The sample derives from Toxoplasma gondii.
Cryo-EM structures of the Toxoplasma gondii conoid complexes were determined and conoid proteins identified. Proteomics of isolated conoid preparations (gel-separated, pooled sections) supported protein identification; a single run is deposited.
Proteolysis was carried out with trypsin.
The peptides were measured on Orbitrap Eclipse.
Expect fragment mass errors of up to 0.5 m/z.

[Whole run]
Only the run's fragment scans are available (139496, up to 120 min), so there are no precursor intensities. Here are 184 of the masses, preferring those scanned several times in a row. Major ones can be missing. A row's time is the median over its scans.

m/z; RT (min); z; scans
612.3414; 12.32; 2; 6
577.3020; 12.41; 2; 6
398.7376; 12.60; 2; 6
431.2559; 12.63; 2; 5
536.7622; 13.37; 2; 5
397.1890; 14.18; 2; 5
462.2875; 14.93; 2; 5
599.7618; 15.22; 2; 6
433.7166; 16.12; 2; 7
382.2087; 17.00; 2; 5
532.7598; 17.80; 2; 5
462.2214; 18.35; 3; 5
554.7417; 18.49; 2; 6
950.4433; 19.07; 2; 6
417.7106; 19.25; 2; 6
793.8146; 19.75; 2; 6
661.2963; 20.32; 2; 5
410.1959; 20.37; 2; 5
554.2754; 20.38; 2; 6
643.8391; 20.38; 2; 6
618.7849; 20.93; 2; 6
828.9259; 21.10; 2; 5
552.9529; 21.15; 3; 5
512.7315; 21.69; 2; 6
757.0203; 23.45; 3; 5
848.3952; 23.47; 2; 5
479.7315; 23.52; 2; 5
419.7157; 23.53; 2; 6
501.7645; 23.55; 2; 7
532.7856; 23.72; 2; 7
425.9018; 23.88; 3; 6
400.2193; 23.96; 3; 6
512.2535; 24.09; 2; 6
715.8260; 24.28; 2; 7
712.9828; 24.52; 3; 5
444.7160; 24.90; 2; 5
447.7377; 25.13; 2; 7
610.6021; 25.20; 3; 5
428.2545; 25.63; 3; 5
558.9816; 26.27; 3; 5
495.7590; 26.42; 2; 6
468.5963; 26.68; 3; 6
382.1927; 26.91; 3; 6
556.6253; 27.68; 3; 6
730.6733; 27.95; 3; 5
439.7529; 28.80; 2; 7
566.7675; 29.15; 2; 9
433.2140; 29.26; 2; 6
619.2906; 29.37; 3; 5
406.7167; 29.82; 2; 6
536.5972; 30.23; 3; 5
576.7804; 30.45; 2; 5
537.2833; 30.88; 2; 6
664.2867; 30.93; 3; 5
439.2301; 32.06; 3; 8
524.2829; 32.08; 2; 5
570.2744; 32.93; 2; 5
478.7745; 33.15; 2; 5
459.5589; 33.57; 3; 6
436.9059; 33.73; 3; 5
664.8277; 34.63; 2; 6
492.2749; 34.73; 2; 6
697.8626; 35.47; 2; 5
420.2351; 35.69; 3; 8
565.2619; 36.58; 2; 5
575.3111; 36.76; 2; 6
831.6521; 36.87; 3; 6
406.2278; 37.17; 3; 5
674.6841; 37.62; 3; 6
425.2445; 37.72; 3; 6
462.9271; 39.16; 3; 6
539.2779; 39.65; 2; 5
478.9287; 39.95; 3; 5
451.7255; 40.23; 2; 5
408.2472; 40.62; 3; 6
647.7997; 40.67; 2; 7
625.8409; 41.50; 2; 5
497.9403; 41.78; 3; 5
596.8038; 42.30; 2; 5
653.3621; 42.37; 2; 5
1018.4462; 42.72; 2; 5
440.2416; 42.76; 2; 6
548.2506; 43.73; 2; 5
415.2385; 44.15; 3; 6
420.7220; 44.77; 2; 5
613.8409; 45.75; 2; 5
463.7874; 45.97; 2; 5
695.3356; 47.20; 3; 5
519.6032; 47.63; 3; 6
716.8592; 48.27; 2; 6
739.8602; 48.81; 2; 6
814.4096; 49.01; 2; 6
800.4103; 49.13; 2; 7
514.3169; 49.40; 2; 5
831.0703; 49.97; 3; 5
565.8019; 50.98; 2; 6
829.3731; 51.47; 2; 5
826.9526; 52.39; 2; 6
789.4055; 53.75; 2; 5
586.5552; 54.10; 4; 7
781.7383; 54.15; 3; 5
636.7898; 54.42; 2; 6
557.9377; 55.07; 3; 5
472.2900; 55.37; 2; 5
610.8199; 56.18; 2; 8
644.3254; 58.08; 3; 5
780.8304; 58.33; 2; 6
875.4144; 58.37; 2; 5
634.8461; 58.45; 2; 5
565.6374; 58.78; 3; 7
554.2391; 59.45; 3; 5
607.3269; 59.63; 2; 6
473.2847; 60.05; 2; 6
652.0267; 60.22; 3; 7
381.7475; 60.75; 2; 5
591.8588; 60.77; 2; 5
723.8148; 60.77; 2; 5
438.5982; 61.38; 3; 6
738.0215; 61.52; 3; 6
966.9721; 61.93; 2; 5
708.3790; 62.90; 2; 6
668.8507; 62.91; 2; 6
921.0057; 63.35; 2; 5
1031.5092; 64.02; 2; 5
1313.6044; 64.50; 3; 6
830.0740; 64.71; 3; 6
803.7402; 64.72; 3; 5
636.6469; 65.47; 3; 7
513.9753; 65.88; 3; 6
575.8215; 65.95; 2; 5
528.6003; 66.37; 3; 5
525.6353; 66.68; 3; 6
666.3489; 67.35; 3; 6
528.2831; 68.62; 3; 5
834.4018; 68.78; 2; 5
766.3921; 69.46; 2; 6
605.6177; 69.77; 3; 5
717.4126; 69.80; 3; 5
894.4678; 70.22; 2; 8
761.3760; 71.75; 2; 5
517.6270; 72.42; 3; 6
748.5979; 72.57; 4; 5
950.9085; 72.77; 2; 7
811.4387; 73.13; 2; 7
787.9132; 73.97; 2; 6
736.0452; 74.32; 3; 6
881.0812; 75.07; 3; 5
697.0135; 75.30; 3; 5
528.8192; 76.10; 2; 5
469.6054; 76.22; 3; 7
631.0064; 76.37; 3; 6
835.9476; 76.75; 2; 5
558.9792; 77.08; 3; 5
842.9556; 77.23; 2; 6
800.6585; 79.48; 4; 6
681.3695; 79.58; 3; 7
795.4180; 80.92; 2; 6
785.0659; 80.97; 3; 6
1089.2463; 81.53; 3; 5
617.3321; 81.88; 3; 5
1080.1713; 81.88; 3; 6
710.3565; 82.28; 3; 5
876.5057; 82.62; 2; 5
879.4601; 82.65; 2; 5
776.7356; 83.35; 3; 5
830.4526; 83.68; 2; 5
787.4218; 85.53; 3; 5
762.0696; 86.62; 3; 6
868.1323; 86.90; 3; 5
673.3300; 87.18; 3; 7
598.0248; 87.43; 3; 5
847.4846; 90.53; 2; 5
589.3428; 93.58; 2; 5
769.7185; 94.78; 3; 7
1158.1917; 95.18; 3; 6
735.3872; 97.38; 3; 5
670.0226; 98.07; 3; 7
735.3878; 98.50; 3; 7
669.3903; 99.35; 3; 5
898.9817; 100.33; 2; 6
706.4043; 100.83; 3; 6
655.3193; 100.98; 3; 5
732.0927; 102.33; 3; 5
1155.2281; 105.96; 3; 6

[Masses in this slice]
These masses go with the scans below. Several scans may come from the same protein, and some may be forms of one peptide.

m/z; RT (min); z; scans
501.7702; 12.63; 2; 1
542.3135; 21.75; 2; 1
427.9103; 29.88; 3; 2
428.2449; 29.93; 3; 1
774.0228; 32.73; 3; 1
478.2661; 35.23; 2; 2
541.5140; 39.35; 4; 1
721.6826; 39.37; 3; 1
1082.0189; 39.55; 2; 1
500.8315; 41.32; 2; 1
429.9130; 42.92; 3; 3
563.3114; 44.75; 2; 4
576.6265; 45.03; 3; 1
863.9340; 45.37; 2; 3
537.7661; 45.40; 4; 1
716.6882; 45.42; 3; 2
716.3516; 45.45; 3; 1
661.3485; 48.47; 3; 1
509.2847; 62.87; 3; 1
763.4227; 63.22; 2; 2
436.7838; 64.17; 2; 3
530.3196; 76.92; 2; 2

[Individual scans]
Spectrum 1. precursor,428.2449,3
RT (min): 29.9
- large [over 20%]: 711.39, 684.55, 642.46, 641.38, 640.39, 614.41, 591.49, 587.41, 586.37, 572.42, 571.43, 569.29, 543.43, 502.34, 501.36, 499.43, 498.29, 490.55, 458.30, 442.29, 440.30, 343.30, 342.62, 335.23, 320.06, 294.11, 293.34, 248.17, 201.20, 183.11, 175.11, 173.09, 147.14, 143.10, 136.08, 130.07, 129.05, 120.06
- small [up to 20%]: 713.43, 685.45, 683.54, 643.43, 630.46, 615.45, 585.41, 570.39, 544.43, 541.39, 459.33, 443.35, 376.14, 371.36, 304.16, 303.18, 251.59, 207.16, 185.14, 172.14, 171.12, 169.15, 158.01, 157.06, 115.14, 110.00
Peptide: RTLSLAAAYSTK isolated at M+1 (confidence 0.99)
From: CRAL/TRIO domain-containing protein (TGRH88_002040, A0A7J6KF14)
Assignments: {"b5+": 571.43, "b4+": 458.30, "b6+": 642.46, "y6+": 640.39, "b4-H2O+": 440.30, "imm. Y": 136.08, "y5+": 569.29, "y4+": 498.29, "y1+": 147.14, "y3+": 335.23, "a3+": 343.30, "y6+ isotope": 641.38, "y2+": 248.17, "y7+": 711.39, "b6+ isotope": 643.43, "y5+ isotope": 570.39, "b7+": 713.43, "b4+ isotope": 459.33, "b3+": 371.36}

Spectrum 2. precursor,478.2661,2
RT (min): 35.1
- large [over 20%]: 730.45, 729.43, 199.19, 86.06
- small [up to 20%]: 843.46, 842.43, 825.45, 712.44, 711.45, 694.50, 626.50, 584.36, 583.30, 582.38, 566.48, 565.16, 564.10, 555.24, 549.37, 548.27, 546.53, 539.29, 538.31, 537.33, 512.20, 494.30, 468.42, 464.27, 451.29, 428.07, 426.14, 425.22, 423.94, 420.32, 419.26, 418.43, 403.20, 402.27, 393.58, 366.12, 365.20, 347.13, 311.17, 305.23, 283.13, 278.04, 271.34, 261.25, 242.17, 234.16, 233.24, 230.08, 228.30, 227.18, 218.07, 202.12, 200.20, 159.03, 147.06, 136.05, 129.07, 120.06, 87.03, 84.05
Peptide: IIFYNSAK (confidence 0.99)
From: CRAL/TRIO domain-containing protein (TGRH88_002040, A0A7J6KF14)
Assignments: {"y6+": 729.43, "a2+": 199.19, "y6+ isotope": 730.45, "y4+": 419.26, "b2+": 227.18, "y5+": 582.38, "y3+": 305.23, "y7+": 842.43, "y7+ isotope": 843.46, "imm. F": 120.06, "y6-NH3+": 712.44, "y4-NH3+": 402.27, "y6++": 365.20, "y1+": 147.06, "y2+": 218.07, "b4+": 537.33, "imm. Y": 136.05, "y1-H2O+": 129.07, "y4+ isotope": 420.32}

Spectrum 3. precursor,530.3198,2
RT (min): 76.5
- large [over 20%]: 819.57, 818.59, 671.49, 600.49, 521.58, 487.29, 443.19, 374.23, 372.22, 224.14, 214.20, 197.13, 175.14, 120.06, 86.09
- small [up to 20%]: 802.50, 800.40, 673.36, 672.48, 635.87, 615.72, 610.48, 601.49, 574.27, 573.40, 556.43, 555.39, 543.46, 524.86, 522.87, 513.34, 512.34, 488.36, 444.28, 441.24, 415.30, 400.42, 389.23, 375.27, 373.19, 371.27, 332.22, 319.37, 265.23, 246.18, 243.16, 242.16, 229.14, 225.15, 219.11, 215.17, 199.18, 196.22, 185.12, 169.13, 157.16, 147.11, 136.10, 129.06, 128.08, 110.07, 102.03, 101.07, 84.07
Peptide: QLFALLGAAR (confidence 0.99)
From: CRAL/TRIO domain-containing protein (TGRH88_002040, A0A7J6KF14)
Assignments: {"y8+": 818.59, "precursor-H2O++": 521.58, "y4+": 374.23, "imm. L/I": 86.09, "y7+": 671.49, "y6+": 600.49, "imm. F": 120.06, "a2+": 214.20, "y5+": 487.29, "y8+ isotope": 819.57, "b3-NH3+": 372.22, "b4-NH3+": 443.19, "y1+": 175.14, "b2-H2O+": 224.14, "b2+": 242.16, "y7+ isotope": 672.48, "y5+ isotope": 488.36, "y6+ isotope": 601.49, "y2+": 246.18, "b3-NH3+ isotope": 373.19, "b3+": 389.23, "y1-H2O+": 157.16, "b3-H2O+": 371.27, "b4-NH3+ isotope": 444.28, "y4+ isotope": 375.27, "a1+": 101.07, "y2-NH3+": 229.14, "b5-H2O+": 555.39, "y8-H2O+": 800.40, "b5+": 573.40}

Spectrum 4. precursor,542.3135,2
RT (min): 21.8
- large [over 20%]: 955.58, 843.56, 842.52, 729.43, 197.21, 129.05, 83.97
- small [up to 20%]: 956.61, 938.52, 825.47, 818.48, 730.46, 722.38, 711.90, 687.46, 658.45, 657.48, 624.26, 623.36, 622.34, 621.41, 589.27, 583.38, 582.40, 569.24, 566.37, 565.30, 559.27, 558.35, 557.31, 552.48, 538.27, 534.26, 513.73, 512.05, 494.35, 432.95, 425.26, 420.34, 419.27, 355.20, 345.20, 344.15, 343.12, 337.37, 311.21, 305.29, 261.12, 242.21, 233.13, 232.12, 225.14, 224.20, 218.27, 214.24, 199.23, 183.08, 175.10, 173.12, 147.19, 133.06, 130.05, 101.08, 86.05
Relative to scan 2, this peptide measures about 128.09 Da heavier. Recurring here: that scan's y1+, y2+, y3+, y4+, y5+, y6+ and y7+.
Peptide: KIIFYNSAK (confidence 0.99)
From: CRAL/TRIO domain-containing protein (TGRH88_002040, A0A7J6KF14)
Assignments: {"y1-H2O+": 129.05, "y7+": 842.52, "y6+": 729.43, "y7+ isotope": 843.56, "y8+": 955.58, "y5+": 582.40, "y8+ isotope": 956.61, "y6+ isotope": 730.46, "y4+": 419.27, "imm. L/I": 86.05, "b2+": 242.21, "a1+": 101.08, "b2-H2O+": 224.20, "y1+": 147.19, "a2+": 214.24, "y3+": 305.29, "b3-H2O+": 337.37, "y5+ isotope": 583.38, "y7-NH3+": 825.47, "y5-NH3+": 565.30, "y4+ isotope": 420.34, "y2+": 218.27, "y8-NH3+": 938.52}

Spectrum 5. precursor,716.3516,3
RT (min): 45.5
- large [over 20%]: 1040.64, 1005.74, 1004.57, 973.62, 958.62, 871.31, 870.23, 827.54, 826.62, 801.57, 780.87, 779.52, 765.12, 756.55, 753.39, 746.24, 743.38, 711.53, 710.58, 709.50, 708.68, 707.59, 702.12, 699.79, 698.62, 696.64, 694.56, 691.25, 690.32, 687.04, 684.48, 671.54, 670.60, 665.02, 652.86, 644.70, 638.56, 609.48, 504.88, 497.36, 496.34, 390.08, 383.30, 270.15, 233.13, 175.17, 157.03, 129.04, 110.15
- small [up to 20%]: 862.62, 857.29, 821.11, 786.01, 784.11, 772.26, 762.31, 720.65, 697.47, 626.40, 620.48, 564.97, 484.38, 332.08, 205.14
Peptide: TMVYHTTGLANDM(+15.99)SLIAHR (confidence 0.99)
From: CRAL/TRIO domain-containing protein (TGRH88_002040, A0A7J6KF14)
Assignments: {"precursor-H2O+++": 710.58, "y6+": 696.64, "y4+": 496.34, "b15++": 826.62, "b2+": 233.13, "b12++": 652.86, "y3+": 383.30, "y1+": 175.17, "y5+": 609.48, "y8+": 958.62, "b9+": 1004.57, "imm. H": 110.15, "y4+ isotope": 497.36, "a2+": 205.14, "b3+": 332.08, "y6+ isotope": 697.47}

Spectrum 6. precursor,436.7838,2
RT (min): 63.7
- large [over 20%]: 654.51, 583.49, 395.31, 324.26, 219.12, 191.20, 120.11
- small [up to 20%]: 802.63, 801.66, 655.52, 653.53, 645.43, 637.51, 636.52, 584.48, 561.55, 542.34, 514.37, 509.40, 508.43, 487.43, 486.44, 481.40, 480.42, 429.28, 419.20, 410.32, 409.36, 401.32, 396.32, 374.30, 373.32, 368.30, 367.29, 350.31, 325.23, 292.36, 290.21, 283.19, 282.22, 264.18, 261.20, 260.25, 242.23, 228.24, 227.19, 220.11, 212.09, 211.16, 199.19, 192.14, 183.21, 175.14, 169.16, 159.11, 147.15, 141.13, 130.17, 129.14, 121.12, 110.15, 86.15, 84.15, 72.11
Peptide: AFAPLLIK (confidence 0.99)
From: CRAL/TRIO domain-containing protein (TGRH88_002040, A0A7J6KF14)
Assignments: {"a2+": 191.20, "imm. F": 120.11, "b2+": 219.12, "y6+": 654.51, "y5+": 583.49, "y6+ isotope": 655.52, "y5++": 292.36, "y5+ isotope": 584.48, "y3+": 373.32, "imm. L/I": 86.15, "y2+": 260.25, "y1+": 147.15, "y4+": 486.44, "y1-H2O+": 129.14, "y3+ isotope": 374.30, "y7+": 801.66, "b3+": 290.21, "y6-H2O+": 636.52, "y7+ isotope": 802.63, "y4+ isotope": 487.43}

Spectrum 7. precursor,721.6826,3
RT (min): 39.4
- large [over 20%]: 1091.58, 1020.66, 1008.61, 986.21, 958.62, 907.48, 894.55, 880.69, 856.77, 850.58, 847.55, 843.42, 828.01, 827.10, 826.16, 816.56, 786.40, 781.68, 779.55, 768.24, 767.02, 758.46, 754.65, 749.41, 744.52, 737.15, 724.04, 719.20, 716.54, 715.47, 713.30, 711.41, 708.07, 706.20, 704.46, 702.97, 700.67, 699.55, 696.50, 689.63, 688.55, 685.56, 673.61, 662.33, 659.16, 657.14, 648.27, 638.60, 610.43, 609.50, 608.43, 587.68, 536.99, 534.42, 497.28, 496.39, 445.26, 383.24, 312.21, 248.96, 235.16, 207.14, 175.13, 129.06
Compared with scan 5, the neutral mass is about 15.99 Da heavier. The peaks in common include scan 5's y1+, y3+, y4+, y6+ and y8+. Shifted by that mass: scan 5's b9+ to 1020.66.
Peptide: TM(+15.99)VYHTTGLANDM(+15.99)SLIAHR (confidence 0.99)
From: CRAL/TRIO domain-containing protein (TGRH88_002040, A0A7J6KF14)
Assignments: {"y4+": 496.39, "y3+": 383.24, "y6+": 696.50, "y1+": 175.13, "y4++ or b2+": 248.96, "y14++": 758.46, "b9+": 1020.66, "y4+ isotope": 497.28, "y9++": 536.99, "y2+": 312.21, "b8+": 907.48, "b6+": 749.41, "y7+": 843.42, "b5+": 648.27, "b10+": 1091.58, "b7+": 850.58, "y15++": 827.10, "y8+": 958.62, "y13++": 708.07, "b18-H2O++": 986.21}

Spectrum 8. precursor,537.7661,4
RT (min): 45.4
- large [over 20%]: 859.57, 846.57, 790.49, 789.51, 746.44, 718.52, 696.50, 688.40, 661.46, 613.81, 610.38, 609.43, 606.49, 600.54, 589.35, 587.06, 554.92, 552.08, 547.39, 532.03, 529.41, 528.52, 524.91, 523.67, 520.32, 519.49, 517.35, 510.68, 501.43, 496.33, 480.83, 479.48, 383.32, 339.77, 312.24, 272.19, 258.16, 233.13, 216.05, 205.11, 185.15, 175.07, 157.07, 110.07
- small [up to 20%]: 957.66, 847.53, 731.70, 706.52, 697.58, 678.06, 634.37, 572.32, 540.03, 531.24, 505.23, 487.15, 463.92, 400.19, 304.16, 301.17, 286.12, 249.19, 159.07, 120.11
Peptide: TMVYHTTGLANDM(+15.99)SLIAHR isolated at M+1 (confidence 0.85); or TM(+15.99)VYHTTGLANDMSLIAHR isolated at M+1 (confidence 0.10)
From: CRAL/TRIO domain-containing protein (TGRH88_002040, A0A7J6KF14)
Assignments, taking the likeliest candidate: {"y1-H2O+ or y2++": 157.07, "y4+": 496.33, "a2+": 205.11, "y6+": 696.50, "y3+": 383.32, "y1+": 175.07, "imm. H": 110.07, "b2+": 233.13, "y5+": 609.43, "y2+": 312.24, "y6+ isotope": 697.58, "y10++": 572.32, "a3+": 304.16}

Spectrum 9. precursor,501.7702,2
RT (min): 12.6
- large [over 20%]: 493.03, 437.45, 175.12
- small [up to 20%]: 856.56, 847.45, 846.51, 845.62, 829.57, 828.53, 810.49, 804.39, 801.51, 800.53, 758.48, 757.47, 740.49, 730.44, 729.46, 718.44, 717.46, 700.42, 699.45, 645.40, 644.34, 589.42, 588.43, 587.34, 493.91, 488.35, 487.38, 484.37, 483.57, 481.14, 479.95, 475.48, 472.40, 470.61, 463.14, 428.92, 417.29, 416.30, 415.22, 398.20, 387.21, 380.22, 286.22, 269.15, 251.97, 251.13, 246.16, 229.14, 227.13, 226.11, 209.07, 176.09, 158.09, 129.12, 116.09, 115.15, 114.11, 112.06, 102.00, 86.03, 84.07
Peptide: ERETAGLAR (confidence 0.99)
From: CRAL/TRIO domain-containing protein (TGRH88_002040, A0A7J6KF14)
Assignments: {"precursor-H2O++": 493.03, "y8++": 437.45, "y1+": 175.12, "y7+": 717.46, "b7+": 757.47, "y6+": 588.43, "b8+": 828.53, "y4+": 416.30, "a8+": 800.53, "y5+": 487.38, "b2-NH3+": 269.15, "y1-NH3+": 158.09, "b6+": 644.34, "y2-NH3+": 229.14, "a7+": 729.46, "y7+ isotope": 718.44, "b2+": 286.22, "b7+ isotope": 758.48, "b8+ isotope": 829.57, "y2+": 246.16, "b3+": 415.22, "y7-H2O+": 699.45, "b6+ isotope": 645.40, "y6+ isotope": 589.42, "b3-NH3+": 398.20, "y4+ isotope": 417.29, "b8-H2O+": 810.49, "b5+": 587.34}

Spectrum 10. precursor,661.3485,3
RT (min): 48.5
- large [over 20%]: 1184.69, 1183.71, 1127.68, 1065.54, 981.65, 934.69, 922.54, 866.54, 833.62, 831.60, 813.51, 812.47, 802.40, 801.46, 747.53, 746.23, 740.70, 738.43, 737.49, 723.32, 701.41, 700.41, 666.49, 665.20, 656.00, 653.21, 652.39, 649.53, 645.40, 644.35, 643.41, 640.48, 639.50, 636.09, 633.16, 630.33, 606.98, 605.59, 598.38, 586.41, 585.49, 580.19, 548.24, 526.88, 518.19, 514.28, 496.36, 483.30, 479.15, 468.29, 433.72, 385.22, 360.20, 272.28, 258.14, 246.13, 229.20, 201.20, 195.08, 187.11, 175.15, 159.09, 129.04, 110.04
Peptide: VRLVPTAEDAETGGSNLPR (confidence 0.99)
From: CRAL/TRIO domain-containing protein (TGRH88_002040, A0A7J6KF14)
Assignments: {"y8+": 801.46, "y7+": 700.41, "y6+": 643.41, "b4+": 468.29, "y2+": 272.28, "b9+": 981.65, "b6+": 666.49, "y7+ isotope": 701.41, "y8+ isotope": 802.40, "b8+": 866.54, "b7+": 737.49, "y5+": 586.41, "b10++": 526.88, "y1+": 175.15, "y3+": 385.22, "b8++": 433.72}

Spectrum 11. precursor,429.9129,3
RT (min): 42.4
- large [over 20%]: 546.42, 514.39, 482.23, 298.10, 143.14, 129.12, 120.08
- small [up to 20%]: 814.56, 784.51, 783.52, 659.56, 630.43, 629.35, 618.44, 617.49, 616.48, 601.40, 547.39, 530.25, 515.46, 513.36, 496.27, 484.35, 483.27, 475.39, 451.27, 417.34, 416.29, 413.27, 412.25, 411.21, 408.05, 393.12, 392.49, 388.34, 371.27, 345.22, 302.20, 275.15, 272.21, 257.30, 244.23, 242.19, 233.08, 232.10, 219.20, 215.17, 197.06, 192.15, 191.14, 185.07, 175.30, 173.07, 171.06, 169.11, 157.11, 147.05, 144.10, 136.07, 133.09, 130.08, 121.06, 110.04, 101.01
Peptide: HC(+57.02)LAFLASLKK (confidence 0.99)
From: CRAL/TRIO domain-containing protein (TGRH88_002040, A0A7J6KF14)
Assignments: {"imm. F": 120.08, "y1-H2O+": 129.12, "b4+": 482.23, "y5+": 546.42, "b2+": 298.10, "b5+": 629.35, "imm. H": 110.04, "y1+": 147.05, "y2+": 275.15, "b3+": 411.21, "b4+ isotope": 483.27, "y3-NH3+": 371.27, "y4+": 475.39, "y3+": 388.34, "b3-H2O+": 393.12, "y6+": 659.56}

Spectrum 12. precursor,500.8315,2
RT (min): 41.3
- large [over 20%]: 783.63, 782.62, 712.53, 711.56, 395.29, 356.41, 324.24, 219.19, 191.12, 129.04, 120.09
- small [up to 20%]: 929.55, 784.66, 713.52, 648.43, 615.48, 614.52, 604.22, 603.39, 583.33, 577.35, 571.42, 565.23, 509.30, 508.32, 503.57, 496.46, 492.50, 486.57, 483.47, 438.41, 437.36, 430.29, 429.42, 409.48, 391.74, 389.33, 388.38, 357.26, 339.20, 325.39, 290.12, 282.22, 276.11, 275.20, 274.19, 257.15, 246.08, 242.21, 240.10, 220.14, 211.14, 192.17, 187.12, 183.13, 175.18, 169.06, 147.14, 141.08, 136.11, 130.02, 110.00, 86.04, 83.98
Compared with scan 6, this peptide measures about 128.10 Da heavier. Recurring here: scan 6's b2+, b3+ and y1+. Moved by the same mass, divided by the ion's charge: that scan's y2+ to 388.38 (y3+ here), y4+ to 614.52 (y5+ here), y5+ to 711.56 (y6+ here), y5++ to 356.41 (y6++ here), y6+ to 782.62 (y7+ here).
Peptide: AFAPLLIKK (confidence 0.99)
From: CRAL/TRIO domain-containing protein (TGRH88_002040, A0A7J6KF14)
Assignments: {"a2+": 191.12, "b2+": 219.19, "y6+": 711.56, "imm. F": 120.09, "y6++": 356.41, "y7+": 782.62, "y6+ isotope": 712.53, "y7+ isotope": 783.63, "imm. L/I": 86.04, "y1+": 147.14, "y5+": 614.52, "y7++": 391.74, "b3+": 290.12, "y2+": 275.20, "y2-H2O+": 257.15, "y3+": 388.38, "y8+": 929.55}

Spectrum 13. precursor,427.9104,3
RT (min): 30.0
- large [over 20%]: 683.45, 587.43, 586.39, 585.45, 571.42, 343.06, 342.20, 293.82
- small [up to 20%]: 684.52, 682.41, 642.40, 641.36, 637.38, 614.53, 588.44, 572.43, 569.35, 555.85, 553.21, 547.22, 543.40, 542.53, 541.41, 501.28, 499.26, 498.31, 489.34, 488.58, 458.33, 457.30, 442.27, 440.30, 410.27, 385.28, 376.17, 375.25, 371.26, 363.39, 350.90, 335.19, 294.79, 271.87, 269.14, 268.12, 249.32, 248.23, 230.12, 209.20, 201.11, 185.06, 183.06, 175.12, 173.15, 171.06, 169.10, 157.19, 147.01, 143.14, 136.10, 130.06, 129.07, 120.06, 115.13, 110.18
Peptide: RTLSLAAAYSTK (confidence 0.99)
From: CRAL/TRIO domain-containing protein (TGRH88_002040, A0A7J6KF14)
Assignments: {"b5+": 571.42, "imm. Y": 136.10, "b4+": 458.33, "b6+": 642.40, "a5+": 543.40, "y3+": 335.19, "y4+": 498.31, "y2+": 248.23, "y5+": 569.35, "b5+ isotope": 572.43, "b4-H2O+": 440.30, "b3+": 371.26}

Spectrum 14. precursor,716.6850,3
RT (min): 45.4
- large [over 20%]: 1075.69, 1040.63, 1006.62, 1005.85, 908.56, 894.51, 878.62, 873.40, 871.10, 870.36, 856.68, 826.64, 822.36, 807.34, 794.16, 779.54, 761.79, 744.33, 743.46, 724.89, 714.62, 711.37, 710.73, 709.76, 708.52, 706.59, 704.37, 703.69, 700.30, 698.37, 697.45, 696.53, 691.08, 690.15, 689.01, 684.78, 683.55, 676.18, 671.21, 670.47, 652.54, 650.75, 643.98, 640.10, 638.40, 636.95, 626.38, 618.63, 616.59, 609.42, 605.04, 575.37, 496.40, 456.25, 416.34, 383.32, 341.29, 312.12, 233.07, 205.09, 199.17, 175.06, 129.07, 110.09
Peptide: TMVYHTTGLANDM(+15.99)SLIAHR isolated at M+1 (confidence 0.99)
From: CRAL/TRIO domain-containing protein (TGRH88_002040, A0A7J6KF14)
Assignments: {"y4+": 496.40, "y6+": 696.53, "y3+": 383.32, "b15++": 826.64, "y1+": 175.06, "b2+": 233.07, "a2+": 205.09, "y2+": 312.12, "b12-H2O++": 643.98, "y5+": 609.42, "b10+": 1075.69, "imm. H": 110.09, "y16++": 908.56, "y6+ isotope": 697.45, "b8-H2O+": 873.40}

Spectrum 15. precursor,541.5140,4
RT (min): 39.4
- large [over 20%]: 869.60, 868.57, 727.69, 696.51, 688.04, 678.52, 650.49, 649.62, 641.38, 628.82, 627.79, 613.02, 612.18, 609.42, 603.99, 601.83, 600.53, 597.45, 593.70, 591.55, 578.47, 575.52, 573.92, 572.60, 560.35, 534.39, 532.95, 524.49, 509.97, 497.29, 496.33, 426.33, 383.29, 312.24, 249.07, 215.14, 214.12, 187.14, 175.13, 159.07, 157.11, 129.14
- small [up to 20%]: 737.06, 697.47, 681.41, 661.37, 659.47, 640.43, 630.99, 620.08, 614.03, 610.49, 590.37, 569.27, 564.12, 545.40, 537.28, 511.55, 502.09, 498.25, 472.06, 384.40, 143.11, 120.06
The same neutral mass as scan 7, in a different charge state and at about the same time. Recurring here: scan 7's y1+, y2+, y3+, y4+ and y6+.
Peptide: TM(+15.99)VYHTTGLANDM(+15.99)SLIAHR (confidence 0.99)
From: CRAL/TRIO domain-containing protein (TGRH88_002040, A0A7J6KF14)
Assignments: {"y4+": 496.33, "y3+": 383.29, "y5+": 609.42, "y1+": 175.13, "y4+ isotope": 497.29, "y6+": 696.51, "y10++": 572.60, "y11++": 628.82, "b2+": 249.07, "y2+": 312.24, "y6+ isotope": 697.47, "y3+ isotope": 384.40, "y5+ isotope": 610.49}

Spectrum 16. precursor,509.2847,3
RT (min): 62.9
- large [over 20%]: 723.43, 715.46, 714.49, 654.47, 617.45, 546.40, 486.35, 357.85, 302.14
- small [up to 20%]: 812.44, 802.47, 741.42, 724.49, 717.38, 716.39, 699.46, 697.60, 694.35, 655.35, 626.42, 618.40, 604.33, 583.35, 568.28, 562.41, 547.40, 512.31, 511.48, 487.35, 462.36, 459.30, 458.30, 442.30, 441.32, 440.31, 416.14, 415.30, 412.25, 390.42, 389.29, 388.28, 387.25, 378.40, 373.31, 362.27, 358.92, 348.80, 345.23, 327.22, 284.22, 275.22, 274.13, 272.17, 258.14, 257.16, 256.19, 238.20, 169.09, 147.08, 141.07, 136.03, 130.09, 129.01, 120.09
Peptide: APGFLPASAPASALQK (confidence 0.99)
From: CRAL/TRIO domain-containing protein (TGRH88_002040, A0A7J6KF14)
Assignments: {"y7++": 357.85, "y7+": 714.49, "y7+ isotope": 715.46, "b5+": 486.35, "b8-H2O+": 723.43, "y6+": 617.45, "y5+": 546.40, "b7+": 654.47, "a2+": 141.07, "b8-H2O+ isotope": 724.49, "b8+": 741.42, "y6+ isotope": 618.40, "b8-H2O++": 362.27, "a5+": 458.30, "b2+": 169.09, "y3+": 388.28, "b5+ isotope": 487.35, "b9+": 812.44, "y1+": 147.08, "b4+": 373.31, "b14++ or a7+": 626.42, "y5+ isotope": 547.40, "y2+": 275.22, "imm. F": 120.09, "y4-NH3+": 442.30, "b7+ isotope": 655.35, "b6+": 583.35, "a4+": 345.23}

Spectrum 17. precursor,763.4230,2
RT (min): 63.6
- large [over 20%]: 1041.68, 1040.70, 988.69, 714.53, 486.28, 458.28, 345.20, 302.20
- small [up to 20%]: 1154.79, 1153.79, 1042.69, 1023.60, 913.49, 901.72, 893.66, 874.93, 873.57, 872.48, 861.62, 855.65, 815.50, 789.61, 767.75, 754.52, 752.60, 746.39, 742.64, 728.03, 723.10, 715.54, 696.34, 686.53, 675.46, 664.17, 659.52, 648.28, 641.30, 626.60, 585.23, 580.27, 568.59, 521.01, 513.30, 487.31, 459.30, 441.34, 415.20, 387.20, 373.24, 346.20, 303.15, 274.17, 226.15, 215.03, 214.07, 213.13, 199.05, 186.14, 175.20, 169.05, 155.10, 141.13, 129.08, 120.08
Same neutral mass as scan 16, in a different charge state. Shared peaks include scan 16's b2+, b4+, b5+ and y7+.
Peptide: APGFLPASAPASALQK (confidence 0.99)
From: CRAL/TRIO domain-containing protein (TGRH88_002040, A0A7J6KF14)
Assignments: {"y11+": 1040.70, "y11+ isotope": 1041.68, "b5+": 486.28, "y7+": 714.53, "a4+": 345.20, "a5+": 458.28, "b4+": 373.24, "y12+": 1153.79, "y11++": 521.01, "y1-H2O+": 129.08, "b2+": 169.05, "y12+ isotope": 1154.79, "b3+": 226.15, "y7+ isotope": 715.54, "b5+ isotope": 487.31, "y4-H2O+": 441.34, "y11-NH3+": 1023.60, "y15++": 728.03, "a2+": 141.13, "precursor-H2O++": 754.52, "imm. F": 120.08, "y9+": 872.48}

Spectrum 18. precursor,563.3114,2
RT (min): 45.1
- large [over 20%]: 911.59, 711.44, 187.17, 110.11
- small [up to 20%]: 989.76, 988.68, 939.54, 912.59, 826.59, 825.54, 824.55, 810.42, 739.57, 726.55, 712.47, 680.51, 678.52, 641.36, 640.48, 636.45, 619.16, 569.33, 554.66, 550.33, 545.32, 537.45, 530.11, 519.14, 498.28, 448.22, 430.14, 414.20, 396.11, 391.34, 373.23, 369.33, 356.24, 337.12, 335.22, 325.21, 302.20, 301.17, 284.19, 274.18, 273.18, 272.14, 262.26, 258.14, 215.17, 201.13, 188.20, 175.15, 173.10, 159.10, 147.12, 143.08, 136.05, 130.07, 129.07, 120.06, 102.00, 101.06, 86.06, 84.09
Compared with scan 13, the neutral mass is about 156.10 Da lighter. Recurring here: scan 13's y3+, y4+ and y5+. Shifted by that mass: scan 13's b3+ to 215.17 (b2+ here), b4+ to 302.20 (b3+ here).
Peptide: TLSLAAAYSTK (confidence 0.99)
From: CRAL/TRIO domain-containing protein (TGRH88_002040, A0A7J6KF14)
Assignments: {"a2+": 187.17, "y9+": 911.59, "y7+": 711.44, "b2+": 215.17, "y6+": 640.48, "y9+ isotope": 912.59, "imm. L/I": 86.06, "y8+": 824.55, "y7+ isotope": 712.47, "y5+": 569.33, "b3-H2O+": 284.19, "y4+": 498.28, "b3+": 302.20, "y1-H2O+": 129.07, "y1+": 147.12, "y3+": 335.22, "y6+ isotope": 641.36, "imm. Y": 136.05, "y7++": 356.24}

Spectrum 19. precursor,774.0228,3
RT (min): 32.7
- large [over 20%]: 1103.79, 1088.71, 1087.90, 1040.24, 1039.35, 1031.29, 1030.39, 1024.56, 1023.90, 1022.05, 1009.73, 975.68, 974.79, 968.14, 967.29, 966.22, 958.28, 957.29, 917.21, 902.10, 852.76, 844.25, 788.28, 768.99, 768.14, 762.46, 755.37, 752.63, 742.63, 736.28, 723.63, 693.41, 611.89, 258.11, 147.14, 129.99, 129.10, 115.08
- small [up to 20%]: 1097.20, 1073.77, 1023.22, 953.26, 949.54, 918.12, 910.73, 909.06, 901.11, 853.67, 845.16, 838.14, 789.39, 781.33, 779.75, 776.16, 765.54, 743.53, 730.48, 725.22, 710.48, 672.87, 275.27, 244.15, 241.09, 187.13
Peptide: GGEEDEETETLRRGDEEIQK (confidence 0.99)
From: CRAL/TRIO domain-containing protein (TGRH88_002040, A0A7J6KF14)
Assignments: {"y16++ or y8+": 974.79, "b17++": 967.29, "b19++": 1087.90, "y17++": 1039.35, "y15++": 917.21, "precursor-H2O+++": 768.14, "y19+++": 755.37, "y1-H2O+": 129.10, "b2+": 115.08, "y1+": 147.14, "y14++": 852.76, "y13++": 788.28, "b18++": 1023.90, "y2-NH3+": 258.11, "y18+++": 736.28, "y18++": 1103.79, "y15+++": 611.89, "b3+": 244.15, "b15++": 838.14, "y2+": 275.27, "y11++": 672.87}

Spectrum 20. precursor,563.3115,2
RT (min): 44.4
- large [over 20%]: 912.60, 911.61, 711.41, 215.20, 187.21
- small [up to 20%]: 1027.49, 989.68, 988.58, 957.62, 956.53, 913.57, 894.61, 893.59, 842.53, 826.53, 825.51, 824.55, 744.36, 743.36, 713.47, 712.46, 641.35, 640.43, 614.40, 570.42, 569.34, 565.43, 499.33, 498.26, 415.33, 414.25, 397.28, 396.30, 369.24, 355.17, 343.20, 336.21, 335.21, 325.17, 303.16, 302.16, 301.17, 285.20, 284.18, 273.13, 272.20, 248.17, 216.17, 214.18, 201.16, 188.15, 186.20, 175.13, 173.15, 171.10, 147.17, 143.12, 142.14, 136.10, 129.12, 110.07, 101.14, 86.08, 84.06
Same precursor as scan 18. Recurring here: that scan's y1+, y3+, y4+, y5+, y6+, y7+, y8+ and y9+.
Peptide: TLSLAAAYSTK (confidence 0.99)
From: CRAL/TRIO domain-containing protein (TGRH88_002040, A0A7J6KF14)
Assignments: {"a2+": 187.21, "y9+": 911.61, "y9+ isotope": 912.60, "b2+": 215.20, "y7+": 711.41, "y6+": 640.43, "y7+ isotope": 712.46, "y3+": 335.21, "b3-H2O+": 284.18, "y4+": 498.26, "y8+": 824.55, "imm. L/I": 86.08, "y5+": 569.34, "b3+": 302.16, "y6+ isotope": 641.35, "y2+": 248.17, "y4+ isotope": 499.33, "imm. Y": 136.10, "y1+": 147.17, "y5+ isotope": 570.42, "y9-H2O+": 893.59, "y1-H2O+": 129.12, "b4+": 415.33}

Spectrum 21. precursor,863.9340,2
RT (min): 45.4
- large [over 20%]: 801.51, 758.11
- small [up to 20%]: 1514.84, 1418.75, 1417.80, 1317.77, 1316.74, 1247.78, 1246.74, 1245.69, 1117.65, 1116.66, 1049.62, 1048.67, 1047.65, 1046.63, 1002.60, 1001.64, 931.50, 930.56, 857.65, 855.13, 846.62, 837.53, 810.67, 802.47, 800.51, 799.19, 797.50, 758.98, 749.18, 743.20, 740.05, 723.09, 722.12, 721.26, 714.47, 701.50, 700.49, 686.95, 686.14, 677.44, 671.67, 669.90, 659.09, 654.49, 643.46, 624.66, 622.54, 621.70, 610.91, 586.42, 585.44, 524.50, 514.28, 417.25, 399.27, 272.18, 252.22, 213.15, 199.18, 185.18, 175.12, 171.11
Against scan 10, the neutral mass is about 255.17 Da lighter. Shared peaks include that scan's y1+, y2+, y5+, y6+, y7+ and y8+. Shifted by that mass: scan 10's b4+ to 213.15 (b2+ here).
Peptide: LVPTAEDAETGGSNLPR (confidence 0.99)
From: CRAL/TRIO domain-containing protein (TGRH88_002040, A0A7J6KF14)
Assignments: {"y15++": 758.11, "y8+": 801.51, "y10+": 1001.64, "y11+": 1116.66, "y7+": 700.49, "y9+": 930.56, "y15-H2O++": 749.18, "y13+": 1316.74, "y12+": 1245.69, "y13+ isotope": 1317.77, "y15+": 1514.84, "y2+": 272.18, "y8+ isotope": 802.47, "a2+": 185.18, "y12+ isotope": 1246.74, "precursor-H2O++": 855.13, "y11+ isotope": 1117.65, "y9+ isotope": 931.50, "y7+ isotope": 701.50, "y14+": 1417.80, "y10+ isotope": 1002.60, "y1+": 175.12, "b8+": 797.50, "y6+": 643.46, "b2+": 213.15, "y13++": 659.09, "y14+ isotope": 1418.75, "y5+": 586.42}

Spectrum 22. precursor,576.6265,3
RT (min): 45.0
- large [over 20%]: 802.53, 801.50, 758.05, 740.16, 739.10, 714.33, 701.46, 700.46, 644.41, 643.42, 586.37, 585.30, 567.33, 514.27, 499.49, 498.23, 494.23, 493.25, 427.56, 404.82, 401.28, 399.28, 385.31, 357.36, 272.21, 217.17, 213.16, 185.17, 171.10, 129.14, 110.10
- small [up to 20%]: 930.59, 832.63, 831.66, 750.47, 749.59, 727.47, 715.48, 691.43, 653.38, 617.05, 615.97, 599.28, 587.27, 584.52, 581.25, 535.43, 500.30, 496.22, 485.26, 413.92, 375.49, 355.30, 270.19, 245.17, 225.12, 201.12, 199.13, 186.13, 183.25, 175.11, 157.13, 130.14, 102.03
Peptide: LVPTAEDAETGGSNLPR isolated at M+1 (confidence 0.99)
From: CRAL/TRIO domain-containing protein (TGRH88_002040, A0A7J6KF14)
Assignments: {"y7+": 700.46, "a2+": 185.17, "y8+": 801.50, "y6+": 643.42, "y4+": 499.49, "b10++": 514.27, "y7+ isotope": 701.46, "b8++": 399.28, "y2+": 272.21, "y8+ isotope": 802.53, "b2+": 213.16, "y15++": 758.05, "y3+": 385.31, "y5+": 586.37, "y8++": 401.28, "y9+": 930.59, "y1-H2O+": 157.13, "y4+ isotope": 500.30, "y1+": 175.11, "y5+ isotope": 587.27}

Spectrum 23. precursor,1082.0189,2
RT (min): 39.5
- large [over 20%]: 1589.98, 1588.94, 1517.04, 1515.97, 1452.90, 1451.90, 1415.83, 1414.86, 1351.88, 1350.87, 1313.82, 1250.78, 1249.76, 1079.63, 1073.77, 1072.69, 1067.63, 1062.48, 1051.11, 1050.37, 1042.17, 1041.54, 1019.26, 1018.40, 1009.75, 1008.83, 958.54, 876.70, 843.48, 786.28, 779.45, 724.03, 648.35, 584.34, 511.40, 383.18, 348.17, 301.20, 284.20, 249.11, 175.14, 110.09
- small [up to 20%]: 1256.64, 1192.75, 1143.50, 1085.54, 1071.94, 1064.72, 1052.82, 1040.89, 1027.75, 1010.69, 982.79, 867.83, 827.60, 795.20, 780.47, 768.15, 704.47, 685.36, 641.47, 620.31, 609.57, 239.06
The same neutral mass as scan 7, at another charge and at about the same time. Recurring here: that scan's b5+, y1+, y3+, y7+ and y8+.
Peptide: TM(+15.99)VYHTTGLANDM(+15.99)SLIAHR (confidence 0.99)
From: CRAL/TRIO domain-containing protein (TGRH88_002040, A0A7J6KF14)
Assignments: {"b3+": 348.17, "y1+": 175.14, "b2+": 249.11, "imm. H": 110.09, "y3+": 383.18, "y7+": 843.48, "b5+": 648.35, "y13+": 1414.86, "y14+": 1515.97, "y8+": 958.54, "y12+": 1313.82, "y13+ isotope": 1415.83, "y14+ isotope": 1517.04, "y11+": 1256.64, "y10+": 1143.50, "a5+": 620.31, "y5+": 609.57}

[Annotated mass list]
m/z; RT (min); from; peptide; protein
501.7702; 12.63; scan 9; ERETAGLAR; CRAL/TRIO domain-containing protein (A0A7J6KF14)
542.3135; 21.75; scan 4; KIIFYNSAK; CRAL/TRIO domain-containing protein (A0A7J6KF14)
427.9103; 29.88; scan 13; RTLSLAAAYSTK; CRAL/TRIO domain-containing protein (A0A7J6KF14)
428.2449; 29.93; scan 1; RTLSLAAAYSTK isolated at M+1; CRAL/TRIO domain-containing protein (A0A7J6KF14)
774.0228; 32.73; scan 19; GGEEDEETETLRRGDEEIQK; CRAL/TRIO domain-containing protein (A0A7J6KF14)
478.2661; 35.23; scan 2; IIFYNSAK; CRAL/TRIO domain-containing protein (A0A7J6KF14)
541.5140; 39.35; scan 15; TM(+15.99)VYHTTGLANDM(+15.99)SLIAHR; CRAL/TRIO domain-containing protein (A0A7J6KF14)
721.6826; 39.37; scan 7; TM(+15.99)VYHTTGLANDM(+15.99)SLIAHR; CRAL/TRIO domain-containing protein (A0A7J6KF14)
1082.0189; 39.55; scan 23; TM(+15.99)VYHTTGLANDM(+15.99)SLIAHR; CRAL/TRIO domain-containing protein (A0A7J6KF14)
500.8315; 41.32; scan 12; AFAPLLIKK; CRAL/TRIO domain-containing protein (A0A7J6KF14)
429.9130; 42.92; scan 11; HC(+57.02)LAFLASLKK; CRAL/TRIO domain-containing protein (A0A7J6KF14)
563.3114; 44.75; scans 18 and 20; TLSLAAAYSTK; CRAL/TRIO domain-containing protein (A0A7J6KF14)
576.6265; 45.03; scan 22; LVPTAEDAETGGSNLPR isolated at M+1; CRAL/TRIO domain-containing protein (A0A7J6KF14)
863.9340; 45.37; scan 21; LVPTAEDAETGGSNLPR; CRAL/TRIO domain-containing protein (A0A7J6KF14)
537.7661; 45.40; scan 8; TMVYHTTGLANDM(+15.99)SLIAHR isolated at M+1 (site uncertain); CRAL/TRIO domain-containing protein (A0A7J6KF14)
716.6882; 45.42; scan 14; TMVYHTTGLANDM(+15.99)SLIAHR isolated at M+1; CRAL/TRIO domain-containing protein (A0A7J6KF14)
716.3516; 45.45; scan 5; TMVYHTTGLANDM(+15.99)SLIAHR; CRAL/TRIO domain-containing protein (A0A7J6KF14)
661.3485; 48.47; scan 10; VRLVPTAEDAETGGSNLPR; CRAL/TRIO domain-containing protein (A0A7J6KF14)
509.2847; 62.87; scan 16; APGFLPASAPASALQK; CRAL/TRIO domain-containing protein (A0A7J6KF14)
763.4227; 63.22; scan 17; APGFLPASAPASALQK; CRAL/TRIO domain-containing protein (A0A7J6KF14)
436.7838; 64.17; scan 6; AFAPLLIK; CRAL/TRIO domain-containing protein (A0A7J6KF14)
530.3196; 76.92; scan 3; QLFALLGAAR; CRAL/TRIO domain-containing protein (A0A7J6KF14)

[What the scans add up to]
- Scans 1, 2, 3, 4, 5, 6, 7, 8, 9, 10, 11, 12, 13, 14, 15, 16, 17, 18, 19, 20, 21, 22 and 23: 14 peptides of CRAL/TRIO domain-containing protein (TGRH88_002040, A0A7J6KF14). These scans cover residues 325-335, 387-398, 487-503, 540-558, 580-595, 608-636 and 648-676 of its 883 residues.